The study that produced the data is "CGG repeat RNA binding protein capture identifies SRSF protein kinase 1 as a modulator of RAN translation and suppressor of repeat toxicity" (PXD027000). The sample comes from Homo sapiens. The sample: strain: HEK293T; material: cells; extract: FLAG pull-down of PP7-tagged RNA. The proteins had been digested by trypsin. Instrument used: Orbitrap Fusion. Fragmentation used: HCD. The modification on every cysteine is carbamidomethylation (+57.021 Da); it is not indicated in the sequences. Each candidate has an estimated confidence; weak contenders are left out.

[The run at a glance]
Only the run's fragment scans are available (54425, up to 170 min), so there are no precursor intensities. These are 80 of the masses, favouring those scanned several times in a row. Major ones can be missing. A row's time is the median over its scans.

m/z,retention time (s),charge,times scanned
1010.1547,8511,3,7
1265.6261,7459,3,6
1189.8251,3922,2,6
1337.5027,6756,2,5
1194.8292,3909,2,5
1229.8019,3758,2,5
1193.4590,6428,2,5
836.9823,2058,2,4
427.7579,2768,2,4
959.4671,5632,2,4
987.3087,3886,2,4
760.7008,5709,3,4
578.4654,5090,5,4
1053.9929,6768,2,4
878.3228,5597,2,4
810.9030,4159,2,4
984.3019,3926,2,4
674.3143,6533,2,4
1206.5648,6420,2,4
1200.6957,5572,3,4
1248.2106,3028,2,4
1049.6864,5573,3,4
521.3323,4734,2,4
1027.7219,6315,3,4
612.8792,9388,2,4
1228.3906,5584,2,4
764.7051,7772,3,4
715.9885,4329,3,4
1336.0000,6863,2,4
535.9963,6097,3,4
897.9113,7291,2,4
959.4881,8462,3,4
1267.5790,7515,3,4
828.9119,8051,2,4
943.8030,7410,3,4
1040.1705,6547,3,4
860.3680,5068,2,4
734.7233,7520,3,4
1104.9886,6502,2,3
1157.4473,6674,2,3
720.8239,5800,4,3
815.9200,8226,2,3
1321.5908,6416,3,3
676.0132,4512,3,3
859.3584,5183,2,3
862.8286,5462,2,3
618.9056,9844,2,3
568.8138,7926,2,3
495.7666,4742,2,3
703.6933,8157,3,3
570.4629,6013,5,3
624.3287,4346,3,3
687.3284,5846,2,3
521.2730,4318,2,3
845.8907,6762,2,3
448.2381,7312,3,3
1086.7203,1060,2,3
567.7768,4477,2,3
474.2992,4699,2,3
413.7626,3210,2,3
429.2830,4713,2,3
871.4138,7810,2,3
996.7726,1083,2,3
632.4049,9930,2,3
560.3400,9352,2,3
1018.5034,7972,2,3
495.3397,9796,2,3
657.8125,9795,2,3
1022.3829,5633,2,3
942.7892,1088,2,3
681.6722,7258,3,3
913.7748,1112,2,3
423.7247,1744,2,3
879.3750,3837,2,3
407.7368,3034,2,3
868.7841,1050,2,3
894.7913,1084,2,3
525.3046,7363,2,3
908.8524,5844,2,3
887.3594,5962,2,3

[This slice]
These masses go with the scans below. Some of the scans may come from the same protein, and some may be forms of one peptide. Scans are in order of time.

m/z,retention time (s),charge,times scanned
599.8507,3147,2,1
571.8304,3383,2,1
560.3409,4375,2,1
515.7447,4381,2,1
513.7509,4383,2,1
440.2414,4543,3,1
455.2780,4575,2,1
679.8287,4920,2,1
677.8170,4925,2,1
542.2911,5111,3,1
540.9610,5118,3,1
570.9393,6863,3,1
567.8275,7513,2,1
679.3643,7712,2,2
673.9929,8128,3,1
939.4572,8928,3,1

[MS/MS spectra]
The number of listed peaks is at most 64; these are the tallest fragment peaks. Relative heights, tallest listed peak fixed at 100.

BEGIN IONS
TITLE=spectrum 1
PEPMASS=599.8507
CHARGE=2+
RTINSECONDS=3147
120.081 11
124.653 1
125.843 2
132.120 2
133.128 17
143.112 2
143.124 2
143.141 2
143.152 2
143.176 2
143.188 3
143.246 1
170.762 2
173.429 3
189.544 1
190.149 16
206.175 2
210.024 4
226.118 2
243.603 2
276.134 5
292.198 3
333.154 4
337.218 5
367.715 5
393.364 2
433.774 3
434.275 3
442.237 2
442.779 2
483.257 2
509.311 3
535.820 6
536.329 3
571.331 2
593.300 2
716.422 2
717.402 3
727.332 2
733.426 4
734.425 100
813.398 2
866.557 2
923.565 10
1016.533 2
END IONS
Putative peptide: GAFGK[Label:2H(4)]PQGTVAR[Label:13C(6)], probability 0.99
Identified fragments: immonium F at 120.081 | internal GK[Label:2H(4)] at 190.149 | internal PQ at 226.118 | b3 at 276.134 | b4 at 333.154 | internal FGK[Label:2H(4)] at 337.218 | y7^2 at 367.715 | y8^2 at 433.774 | y4-H2O at 434.275 | internal PQGTV at 483.257 | y5 at 509.311 | y10^2 at 535.820 | y11^2 at 571.331 | y7-H2O at 716.422 | y7-NH3 at 717.402 | y7 at 734.425 | y8 at 866.557 | y9 at 923.565

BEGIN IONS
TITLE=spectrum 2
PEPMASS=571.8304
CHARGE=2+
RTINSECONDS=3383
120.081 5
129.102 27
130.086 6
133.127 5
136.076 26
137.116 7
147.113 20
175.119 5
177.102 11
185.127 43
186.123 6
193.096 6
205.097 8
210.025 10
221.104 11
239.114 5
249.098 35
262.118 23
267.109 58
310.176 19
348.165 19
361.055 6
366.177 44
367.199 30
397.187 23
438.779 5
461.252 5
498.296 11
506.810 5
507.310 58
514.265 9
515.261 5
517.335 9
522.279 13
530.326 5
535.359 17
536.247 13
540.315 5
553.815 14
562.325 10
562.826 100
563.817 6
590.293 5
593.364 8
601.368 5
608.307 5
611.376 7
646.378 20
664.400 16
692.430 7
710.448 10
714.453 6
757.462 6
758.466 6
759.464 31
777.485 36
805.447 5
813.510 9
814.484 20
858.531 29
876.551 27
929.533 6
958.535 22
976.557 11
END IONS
Putative peptide: EHVIEALR[Label:13C(6)15N(4)]R[Label:13C(6)15N(4)], probability 0.99
Identified fragments: y1 at 185.127 | a2 at 239.114 | b2-H2O at 249.098 | b2 at 267.109 | b3-H2O at 348.165 | b3 at 366.177 | y7^2 at 438.779 | b4-H2O at 461.252 | y8^2 at 507.310 | y4 at 535.359 | precursor-H2O^2 at 562.826 | b5-H2O at 590.293 | b5 at 608.307 | y5 at 664.400 | y6 at 777.485 | y7 at 876.551 | b8 at 958.535

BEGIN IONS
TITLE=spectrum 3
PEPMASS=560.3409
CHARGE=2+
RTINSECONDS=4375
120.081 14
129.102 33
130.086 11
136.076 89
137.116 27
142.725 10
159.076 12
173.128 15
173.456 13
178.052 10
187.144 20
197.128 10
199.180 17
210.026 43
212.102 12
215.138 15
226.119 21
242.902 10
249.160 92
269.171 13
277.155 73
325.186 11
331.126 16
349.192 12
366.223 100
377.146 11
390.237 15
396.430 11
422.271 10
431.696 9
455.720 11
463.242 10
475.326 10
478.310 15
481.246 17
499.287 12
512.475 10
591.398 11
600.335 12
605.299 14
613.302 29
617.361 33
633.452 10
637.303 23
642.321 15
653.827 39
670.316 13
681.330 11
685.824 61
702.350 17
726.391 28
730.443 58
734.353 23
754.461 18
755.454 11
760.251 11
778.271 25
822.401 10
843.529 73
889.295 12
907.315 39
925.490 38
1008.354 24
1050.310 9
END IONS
Putative peptide: YLILK[Label:13C(6)15N(2)]DPNK[Label:13C(6)15N(2)], probability 0.99
Identified fragments: immonium Y at 136.076 | y1-H2O at 137.116 | internal PN at 212.102 | a2 at 249.160 | y2 at 269.171 | b2 at 277.155 | y3-NH3 at 349.192 | y3 at 366.223 | b3 at 390.237 | y7^2 at 422.271 | y4-H2O at 463.242 | internal ILK[Label:13C(6)15N(2)]D at 478.310 | y4 at 481.246 | y5-NH3 at 600.335 | y5 at 617.361 | y6 at 730.443 | b6 at 754.461 | y7 at 843.529

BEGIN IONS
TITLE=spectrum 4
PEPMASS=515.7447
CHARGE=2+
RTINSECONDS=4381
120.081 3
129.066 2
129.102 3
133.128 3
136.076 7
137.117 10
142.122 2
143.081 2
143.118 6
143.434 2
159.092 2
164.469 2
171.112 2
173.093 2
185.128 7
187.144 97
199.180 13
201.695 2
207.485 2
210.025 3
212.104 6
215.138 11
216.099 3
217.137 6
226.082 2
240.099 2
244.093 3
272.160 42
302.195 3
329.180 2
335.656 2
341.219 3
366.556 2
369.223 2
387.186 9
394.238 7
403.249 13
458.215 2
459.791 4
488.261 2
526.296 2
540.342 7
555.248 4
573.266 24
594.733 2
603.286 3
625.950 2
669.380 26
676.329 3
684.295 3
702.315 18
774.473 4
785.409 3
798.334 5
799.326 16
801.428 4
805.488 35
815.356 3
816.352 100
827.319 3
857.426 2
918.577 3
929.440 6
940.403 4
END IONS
Putative peptide: TLNEWDSR[Label:13C(6)15N(4)], probability 0.99
Identified fragments: immonium W at 159.092 | y1 at 185.128 | a2 at 187.144 | b2 at 215.138 | internal NE-CO at 216.099 | internal NE-H2O at 226.082 | internal NE at 244.093 | y2 at 272.160 | b3 at 329.180 | y3 at 387.186 | y4-H2O at 555.248 | y4 at 573.266 | y5-H2O at 684.295 | y5 at 702.315 | y6-H2O at 798.334 | y6-NH3 at 799.326 | y6 at 816.352 | y7 at 929.440

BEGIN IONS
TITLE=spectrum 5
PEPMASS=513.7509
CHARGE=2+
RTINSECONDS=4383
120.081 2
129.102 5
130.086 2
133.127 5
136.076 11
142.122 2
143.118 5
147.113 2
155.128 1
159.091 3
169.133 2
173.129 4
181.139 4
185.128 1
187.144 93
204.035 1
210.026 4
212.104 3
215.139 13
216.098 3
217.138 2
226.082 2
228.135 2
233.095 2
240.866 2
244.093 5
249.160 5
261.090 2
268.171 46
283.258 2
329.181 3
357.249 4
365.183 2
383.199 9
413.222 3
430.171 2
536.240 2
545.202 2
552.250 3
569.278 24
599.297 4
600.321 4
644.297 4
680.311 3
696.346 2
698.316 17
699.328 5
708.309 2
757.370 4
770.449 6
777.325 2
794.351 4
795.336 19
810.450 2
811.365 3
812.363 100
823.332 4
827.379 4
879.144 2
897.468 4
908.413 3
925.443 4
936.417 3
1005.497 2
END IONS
Against scan 4, this peptide measures about 3.99 Da lighter. Recurring here: that scan's b2 and b3. Shifted by that mass: that scan's y1 to 181.139, y2 to 268.171, y3 to 383.199, y4 to 569.278, y5 to 698.316.
Putative peptide: TLNEWDSR[Label:13C(6)], probability 0.99
Identified fragments: immonium W at 159.091 | y1 at 181.139 | a2 at 187.144 | b2 at 215.139 | internal NE-CO at 216.098 | internal NE-H2O at 226.082 | internal LN at 228.135 | internal NE at 244.093 | y2 at 268.171 | b3 at 329.181 | y3-H2O at 365.183 | y3 at 383.199 | internal NEW at 430.171 | internal NEWD at 545.202 | y4-NH3 at 552.250 | y4 at 569.278 | b5 at 644.297 | y5-H2O at 680.311 | y5 at 698.316 | y6-H2O at 794.351 | y6-NH3 at 795.336 | y6 at 812.363 | y7-NH3 at 908.413 | y7 at 925.443

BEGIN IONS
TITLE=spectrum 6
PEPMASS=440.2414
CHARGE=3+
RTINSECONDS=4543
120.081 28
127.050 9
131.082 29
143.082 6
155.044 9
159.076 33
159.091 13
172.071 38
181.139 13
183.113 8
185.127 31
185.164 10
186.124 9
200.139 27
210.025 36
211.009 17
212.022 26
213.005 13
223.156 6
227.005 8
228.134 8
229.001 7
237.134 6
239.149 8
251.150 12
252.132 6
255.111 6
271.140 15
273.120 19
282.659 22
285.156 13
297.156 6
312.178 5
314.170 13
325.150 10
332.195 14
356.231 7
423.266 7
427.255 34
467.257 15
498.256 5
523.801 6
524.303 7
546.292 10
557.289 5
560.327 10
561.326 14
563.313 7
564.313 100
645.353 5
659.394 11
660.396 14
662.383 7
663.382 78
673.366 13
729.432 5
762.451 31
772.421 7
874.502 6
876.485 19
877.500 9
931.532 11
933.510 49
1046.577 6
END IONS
Putative peptide: TGNLGNVVHIER[Label:13C(6)15N(4)], probability 0.99
Identified fragments: a2 at 131.082 | b2 at 159.076 | internal GN at 172.071 | y1 at 185.127 | internal NL-CO at 200.139 | internal HI-CO at 223.156 | internal NL at 228.134 | internal VH at 237.134 | internal HI at 251.150 | b3-H2O at 255.111 | internal GNV at 271.140 | b3 at 273.120 | y4^2 at 282.659 | internal GNL at 285.156 | y2 at 314.170 | y5^2 at 332.195 | y3 at 427.255 | y8^2 at 467.257 | y9^2 at 523.801 | y9^2 M+1 at 524.303 | y4 at 564.313 | y5 at 663.382 | y6 at 762.451 | y7 at 876.485 | y8 at 933.510

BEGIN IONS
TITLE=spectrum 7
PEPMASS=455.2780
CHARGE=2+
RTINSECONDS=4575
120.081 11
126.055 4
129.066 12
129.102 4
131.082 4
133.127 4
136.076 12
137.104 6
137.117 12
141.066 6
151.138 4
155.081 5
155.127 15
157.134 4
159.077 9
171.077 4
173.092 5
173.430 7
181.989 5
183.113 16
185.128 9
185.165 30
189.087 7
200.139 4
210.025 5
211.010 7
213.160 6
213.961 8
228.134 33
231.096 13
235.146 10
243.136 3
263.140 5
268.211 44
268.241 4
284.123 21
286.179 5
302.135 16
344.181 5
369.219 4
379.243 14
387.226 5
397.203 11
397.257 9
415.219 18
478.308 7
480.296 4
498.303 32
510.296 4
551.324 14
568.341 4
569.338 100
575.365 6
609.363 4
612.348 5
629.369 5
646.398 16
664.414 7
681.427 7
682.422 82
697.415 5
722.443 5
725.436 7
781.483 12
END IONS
Putative peptide: GAVIATELK[Label:13C(6)15N(2)], probability 0.99
Identified fragments: b2 at 129.066 | y1-H2O at 137.117 | internal AT-H2O at 155.081 | y1 at 155.127 | internal IA-CO at 157.134 | internal AT at 173.092 | internal IA at 185.128 | internal VI-CO at 185.165 | a3 at 200.139 | internal VI at 213.160 | b3 at 228.134 | internal TE at 231.096 | internal EL at 243.136 | y2 at 268.211 | internal ATE-H2O at 284.123 | internal ATE at 302.135 | internal TEL at 344.181 | y3-H2O at 379.243 | y3 at 397.257 | internal IATE at 415.219 | y4-H2O at 480.296 | y4 at 498.303 | y5-H2O at 551.324 | y5 at 569.338 | y6-H2O at 664.414 | y6 at 682.422 | y7 at 781.483

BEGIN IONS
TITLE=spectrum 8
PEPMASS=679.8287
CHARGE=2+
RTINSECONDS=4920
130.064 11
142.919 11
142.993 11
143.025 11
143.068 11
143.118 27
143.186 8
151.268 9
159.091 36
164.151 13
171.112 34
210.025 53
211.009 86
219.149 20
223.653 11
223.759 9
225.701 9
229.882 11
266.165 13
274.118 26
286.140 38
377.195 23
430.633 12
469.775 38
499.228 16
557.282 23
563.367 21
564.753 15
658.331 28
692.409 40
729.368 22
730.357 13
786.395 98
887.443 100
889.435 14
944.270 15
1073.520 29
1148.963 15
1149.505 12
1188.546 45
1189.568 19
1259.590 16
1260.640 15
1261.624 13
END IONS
Putative peptide: VADWTGATYQDK[Label:2H(4)], probability 0.99
Identified fragments: a2 at 143.118 | immonium W at 159.091 | b2 at 171.112 | y2 at 266.165 | b3 at 286.140 | y3-NH3 at 377.195 | y4 at 557.282 | y5 at 658.331 | y6 at 729.368 | y7 at 786.395 | y8 at 887.443 | y9 at 1073.520 | y10 at 1188.546 | y11 at 1259.590

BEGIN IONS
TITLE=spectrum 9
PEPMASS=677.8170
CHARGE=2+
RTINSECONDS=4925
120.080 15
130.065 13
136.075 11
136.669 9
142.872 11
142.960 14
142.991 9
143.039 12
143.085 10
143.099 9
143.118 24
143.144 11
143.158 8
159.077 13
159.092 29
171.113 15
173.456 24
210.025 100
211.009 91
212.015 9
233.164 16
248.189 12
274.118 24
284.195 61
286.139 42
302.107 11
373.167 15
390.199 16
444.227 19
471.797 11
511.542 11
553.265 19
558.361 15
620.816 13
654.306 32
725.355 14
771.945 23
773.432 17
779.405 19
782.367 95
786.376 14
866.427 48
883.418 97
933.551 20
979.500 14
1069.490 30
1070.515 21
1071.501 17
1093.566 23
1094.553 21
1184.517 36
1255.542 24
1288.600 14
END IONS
Relative to scan 8, the neutral mass is about 4.02 Da lighter. The peaks in common include that scan's b2 and b3. Shifted by that mass: that scan's y4 to 553.265, y5 to 654.306, y6 to 725.355, y7 to 782.367, y8 to 883.418.
Putative peptide: VADWTGATYQDK, probability 0.99
Identified fragments: immonium Y at 136.075 | a2 at 143.118 | immonium W at 159.092 | b2 at 171.113 | b3 at 286.139 | y3-NH3 at 373.167 | y3 at 390.199 | y4 at 553.265 | y5 at 654.306 | y6 at 725.355 | y7 at 782.367 | y8 at 883.418 | y9 at 1069.490 | y10 at 1184.517 | y11 at 1255.542

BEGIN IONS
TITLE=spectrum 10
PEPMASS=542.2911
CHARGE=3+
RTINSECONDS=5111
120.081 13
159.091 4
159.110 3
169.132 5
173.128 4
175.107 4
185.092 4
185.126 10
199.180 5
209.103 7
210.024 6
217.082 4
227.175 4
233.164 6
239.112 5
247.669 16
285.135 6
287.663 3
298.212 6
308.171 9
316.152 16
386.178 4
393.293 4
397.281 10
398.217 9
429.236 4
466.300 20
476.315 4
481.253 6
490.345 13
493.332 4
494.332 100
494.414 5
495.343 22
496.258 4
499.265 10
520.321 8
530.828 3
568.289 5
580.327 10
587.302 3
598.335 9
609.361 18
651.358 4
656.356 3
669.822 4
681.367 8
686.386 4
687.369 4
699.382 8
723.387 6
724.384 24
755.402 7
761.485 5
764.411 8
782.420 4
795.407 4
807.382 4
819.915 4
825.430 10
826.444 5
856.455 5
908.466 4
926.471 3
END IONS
Putative peptide: IFHTVTTTDDPVIR[Label:13C(6)15N(4)], probability 0.99
Identified fragments: immonium F at 120.081 | y1 at 185.126 | internal TD at 217.082 | a2 at 233.164 | internal HT at 239.112 | y4^2 at 247.669 | internal FH at 285.135 | y2 at 298.212 | y3 at 397.281 | b3 at 398.217 | b4-H2O at 481.253 | y4 at 494.332 | b4 at 499.265 | b5-H2O at 580.327 | b5 at 598.335 | y5 at 609.361 | b6-H2O at 681.367 | b6 at 699.382 | y6 at 724.384 | b7-H2O at 782.420 | y7 at 825.430 | y8-H2O at 908.466 | y8 at 926.471

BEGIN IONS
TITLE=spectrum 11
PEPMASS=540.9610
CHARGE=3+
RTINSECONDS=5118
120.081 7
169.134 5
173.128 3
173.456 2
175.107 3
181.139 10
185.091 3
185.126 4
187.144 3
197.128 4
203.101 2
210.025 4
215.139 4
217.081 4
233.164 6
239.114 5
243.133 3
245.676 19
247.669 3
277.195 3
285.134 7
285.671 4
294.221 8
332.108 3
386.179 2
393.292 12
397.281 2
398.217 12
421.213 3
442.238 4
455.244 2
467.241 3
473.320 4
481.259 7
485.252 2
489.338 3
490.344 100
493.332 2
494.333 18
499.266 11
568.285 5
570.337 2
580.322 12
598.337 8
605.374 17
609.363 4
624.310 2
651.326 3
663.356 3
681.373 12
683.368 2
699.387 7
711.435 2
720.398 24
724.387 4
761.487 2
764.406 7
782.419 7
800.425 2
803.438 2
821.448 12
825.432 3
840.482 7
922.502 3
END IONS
Against scan 10, the neutral mass is about 3.99 Da lighter. Recurring here: that scan's b3, b4, b5 and b6. Shifted by that mass, divided by the ion's charge: that scan's y1 to 181.139, y2 to 294.221, y3 to 393.292, y4 to 490.344, y4^2 to 245.676.
Putative peptide: IFHTVTTTDDPVIR[Label:13C(6)], probability 0.99
Identified fragments: immonium F at 120.081 | internal PV-CO at 169.134 | internal TT-CO at 175.107 | y1 at 181.139 | internal TT-H2O at 185.091 | internal PV at 197.128 | internal TT at 203.101 | internal TD at 217.081 | a2 at 233.164 | internal HT at 239.114 | y4^2 at 245.676 | y2-NH3 at 277.195 | internal FH at 285.134 | y2 at 294.221 | internal TDD at 332.108 | y3 at 393.292 | b3 at 398.217 | b8-H2O^2 at 442.238 | y4-NH3 at 473.320 | b4-H2O at 481.259 | internal FHTV at 485.252 | y4 at 490.344 | b4 at 499.266 | a5 at 570.337 | b5-H2O at 580.322 | b5 at 598.337 | y5 at 605.374 | b6-H2O at 681.373 | b6 at 699.387 | y6 at 720.398 | b7-H2O at 782.419 | b7 at 800.425 | y7-H2O at 803.438 | y7 at 821.448 | y8 at 922.502

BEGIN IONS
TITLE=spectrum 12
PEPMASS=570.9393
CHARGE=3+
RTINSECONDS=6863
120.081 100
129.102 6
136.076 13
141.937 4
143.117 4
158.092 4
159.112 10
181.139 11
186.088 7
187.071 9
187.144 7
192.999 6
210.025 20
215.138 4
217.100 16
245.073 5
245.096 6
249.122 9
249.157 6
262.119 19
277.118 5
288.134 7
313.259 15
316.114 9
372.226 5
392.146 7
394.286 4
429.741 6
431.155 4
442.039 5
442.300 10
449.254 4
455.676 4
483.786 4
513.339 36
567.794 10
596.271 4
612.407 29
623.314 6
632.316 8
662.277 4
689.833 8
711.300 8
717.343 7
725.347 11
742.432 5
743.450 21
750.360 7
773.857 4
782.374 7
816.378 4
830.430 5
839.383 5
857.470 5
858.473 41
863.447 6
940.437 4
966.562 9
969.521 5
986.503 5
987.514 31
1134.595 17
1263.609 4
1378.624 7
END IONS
Putative peptide: FNADEFEDMVAEK[Label:2H(4)]R[Label:13C(6)], probability 0.99
Identified fragments: immonium F at 120.081 | internal NA-CO at 158.092 | y1 at 181.139 | internal NA at 186.088 | internal AD at 187.071 | b2-NH3 at 245.096 | internal EF-CO at 249.122 | b2 at 262.119 | internal EF at 277.118 | y2 at 313.259 | internal ADE at 316.114 | y6^2 at 372.226 | internal DEF at 392.146 | y7^2 at 429.741 | b4-NH3 at 431.155 | y3 at 442.300 | y4 at 513.339 | y9^2 at 567.794 | y5 at 612.407 | y10-H2O^2 at 623.314 | y10^2 at 632.316 | y11^2 at 689.833 | y12^2 at 725.347 | y6 at 743.450 | y13-NH3^2 at 773.857 | y13^2 at 782.374 | y7 at 858.473 | y8 at 987.514 | y9 at 1134.595 | y10 at 1263.609

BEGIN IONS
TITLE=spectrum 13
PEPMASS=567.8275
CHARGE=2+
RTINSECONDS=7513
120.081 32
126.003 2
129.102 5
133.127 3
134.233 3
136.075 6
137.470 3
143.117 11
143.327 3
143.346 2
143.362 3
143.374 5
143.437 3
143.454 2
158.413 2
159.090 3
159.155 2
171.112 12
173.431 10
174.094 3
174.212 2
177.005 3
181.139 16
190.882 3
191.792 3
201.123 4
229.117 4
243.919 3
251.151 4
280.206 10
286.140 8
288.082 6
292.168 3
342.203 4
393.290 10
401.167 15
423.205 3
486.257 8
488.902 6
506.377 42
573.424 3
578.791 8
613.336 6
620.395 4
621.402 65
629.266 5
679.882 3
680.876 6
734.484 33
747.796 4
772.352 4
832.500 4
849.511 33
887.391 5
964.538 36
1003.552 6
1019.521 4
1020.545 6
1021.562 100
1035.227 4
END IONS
Putative peptide: LGDDIDLIVR[Label:13C(6)], probability 0.99
Identified fragments: a2 at 143.117 | b2 at 171.112 | y1 at 181.139 | internal DI-CO at 201.123 | internal DI at 229.117 | y2 at 280.206 | b3 at 286.140 | internal GDD at 288.082 | internal IDL at 342.203 | y3 at 393.290 | b4 at 401.167 | y4 at 506.377 | y5 at 621.402 | y6 at 734.484 | y7 at 849.511 | y8 at 964.538 | y9-H2O at 1003.552 | y9 at 1021.562

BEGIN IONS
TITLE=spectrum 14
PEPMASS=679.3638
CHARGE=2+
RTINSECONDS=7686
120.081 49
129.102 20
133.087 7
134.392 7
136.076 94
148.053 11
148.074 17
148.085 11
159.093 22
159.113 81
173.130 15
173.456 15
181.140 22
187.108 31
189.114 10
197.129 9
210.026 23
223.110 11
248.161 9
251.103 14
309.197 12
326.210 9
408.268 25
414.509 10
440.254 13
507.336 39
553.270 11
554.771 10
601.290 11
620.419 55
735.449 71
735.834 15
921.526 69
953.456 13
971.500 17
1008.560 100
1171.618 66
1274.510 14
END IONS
Putative peptide: SVYSWDIVVQR[Label:13C(6)], probability 0.99
Identified fragments: immonium Y at 136.076 | immonium W at 159.093 | a2 at 159.113 | y1 at 181.140 | b2 at 187.108 | internal YS-CO at 223.110 | internal YS at 251.103 | y2 at 309.197 | y3 at 408.268 | y4 at 507.336 | y5 at 620.419 | y6 at 735.449 | y7 at 921.526 | y8 at 1008.560 | y9 at 1171.618

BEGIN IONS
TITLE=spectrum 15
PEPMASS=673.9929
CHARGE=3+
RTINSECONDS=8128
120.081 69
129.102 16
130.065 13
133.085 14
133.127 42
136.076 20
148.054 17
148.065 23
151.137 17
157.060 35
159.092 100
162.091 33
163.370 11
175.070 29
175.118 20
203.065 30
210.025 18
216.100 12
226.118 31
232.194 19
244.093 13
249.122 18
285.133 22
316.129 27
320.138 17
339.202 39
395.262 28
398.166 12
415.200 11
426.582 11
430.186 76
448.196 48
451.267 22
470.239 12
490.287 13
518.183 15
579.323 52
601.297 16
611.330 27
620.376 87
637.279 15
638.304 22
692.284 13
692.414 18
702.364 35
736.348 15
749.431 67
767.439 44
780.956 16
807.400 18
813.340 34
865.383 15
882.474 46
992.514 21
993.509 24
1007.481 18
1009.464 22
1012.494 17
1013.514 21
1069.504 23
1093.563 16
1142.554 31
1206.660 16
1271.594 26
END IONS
Putative peptide: SDWEVK[Label:2H(4)]EEMDFPQLMK[Label:2H(4)], probability 0.99
Identified fragments: immonium F at 120.081 | y1-H2O at 133.127 | y1 at 151.137 | immonium W at 159.092 | a2 at 175.070 | b2 at 203.065 | internal PQL at 339.202 | y3 at 395.262 | internal WEV at 415.200 | b4 at 518.183 | y5 at 620.376 | b11-NH3^2 at 692.284 | y11^2 at 702.364 | y6 at 767.439 | y13-H2O^2 at 807.400 | y7 at 882.474 | b8 at 1007.481 | y8 at 1013.514 | y9 at 1142.554 | y10 at 1271.594

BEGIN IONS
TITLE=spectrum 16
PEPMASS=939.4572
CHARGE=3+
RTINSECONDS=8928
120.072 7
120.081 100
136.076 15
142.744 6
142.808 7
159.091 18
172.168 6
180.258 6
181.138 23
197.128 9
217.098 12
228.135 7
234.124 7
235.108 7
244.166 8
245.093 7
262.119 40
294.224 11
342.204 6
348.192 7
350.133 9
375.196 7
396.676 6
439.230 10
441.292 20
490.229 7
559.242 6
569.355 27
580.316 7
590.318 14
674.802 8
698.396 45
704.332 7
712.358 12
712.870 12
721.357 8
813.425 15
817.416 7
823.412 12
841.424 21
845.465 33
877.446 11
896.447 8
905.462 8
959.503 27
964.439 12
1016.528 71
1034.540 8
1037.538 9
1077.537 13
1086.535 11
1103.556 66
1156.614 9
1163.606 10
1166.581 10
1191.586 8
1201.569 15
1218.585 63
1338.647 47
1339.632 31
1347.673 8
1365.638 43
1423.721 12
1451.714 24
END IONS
Putative peptide: FNLDLTHPVEDGIFDSGNFEQFLR[Label:13C(6)], probability 0.99
Identified fragments: immonium F at 120.081 | y1 at 181.138 | internal PV at 197.128 | internal NL at 228.135 | a2 at 234.124 | b2-NH3 at 245.093 | b2 at 262.119 | y2 at 294.224 | internal LDL at 342.204 | internal FDS at 350.133 | b3 at 375.196 | y3 at 441.292 | b4 at 490.229 | y4 at 569.355 | y5 at 698.396 | a7 at 813.425 | b7-H2O at 823.412 | b7 at 841.424 | y6 at 845.465 | y7 at 959.503 | y8 at 1016.528 | b9 at 1037.538 | y9-NH3 at 1086.535 | y9 at 1103.556 | b10 at 1166.581 | y10-NH3 at 1201.569 | y10 at 1218.585 | b12 at 1338.647 | y11 at 1365.638 | a13 at 1423.721 | b13 at 1451.714

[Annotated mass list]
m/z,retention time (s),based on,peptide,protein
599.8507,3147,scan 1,GAFGK[Label:2H(4)]PQGTVAR[Label:13C(6)],RPL10 (or a close relative)
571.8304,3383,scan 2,EHVIEALR[Label:13C(6)15N(4)]R[Label:13C(6)15N(4)],RPL10 (or a close relative)
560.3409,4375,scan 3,YLILK[Label:13C(6)15N(2)]DPNK[Label:13C(6)15N(2)],EIF3D
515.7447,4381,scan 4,TLNEWDSR[Label:13C(6)15N(4)],EIF3D
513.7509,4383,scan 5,TLNEWDSR[Label:13C(6)],EIF3D
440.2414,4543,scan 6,TGNLGNVVHIER[Label:13C(6)15N(4)],RPL22L1
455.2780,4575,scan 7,GAVIATELK[Label:13C(6)15N(2)],EIF3D
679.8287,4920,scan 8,VADWTGATYQDK[Label:2H(4)],EIF3D
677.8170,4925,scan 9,VADWTGATYQDK,EIF3D
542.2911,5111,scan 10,IFHTVTTTDDPVIR[Label:13C(6)15N(4)],EIF3D
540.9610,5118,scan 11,IFHTVTTTDDPVIR[Label:13C(6)],EIF3D
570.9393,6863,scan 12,FNADEFEDMVAEK[Label:2H(4)]R[Label:13C(6)],RPL10
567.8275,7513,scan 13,LGDDIDLIVR[Label:13C(6)],EIF3D
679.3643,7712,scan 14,SVYSWDIVVQR[Label:13C(6)],EIF3D
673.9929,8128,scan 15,SDWEVK[Label:2H(4)]EEMDFPQLMK[Label:2H(4)],EIF3D
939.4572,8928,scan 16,FNLDLTHPVEDGIFDSGNFEQFLR[Label:13C(6)],RPL22L1

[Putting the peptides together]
- Scans 1, 2 and 12: 3 peptides of Large ribosomal subunit protein uL16 (RPL10, P27635). These scans cover residues 117-128, 146-154 and 176-189 of its 214 residues. 2 of the peptides could also come from a close relative.
- Scans 3, 4, 5, 7, 8, 9, 10, 11, 13, 14 and 15: 8 peptides of Eukaryotic translation initiation factor 3 subunit D (EIF3D, O15371). These scans cover residues 42-53, 166-181, 223-236, 261-271, 365-374, 395-402, 418-426 and 506-514 of its 548 residues.
- Scans 6 and 16: 2 peptides of Ribosomal protein eL22-like (RPL22L1, Q6P5R6). These scans cover residues 16-39 and 48-59 of its 122 residues.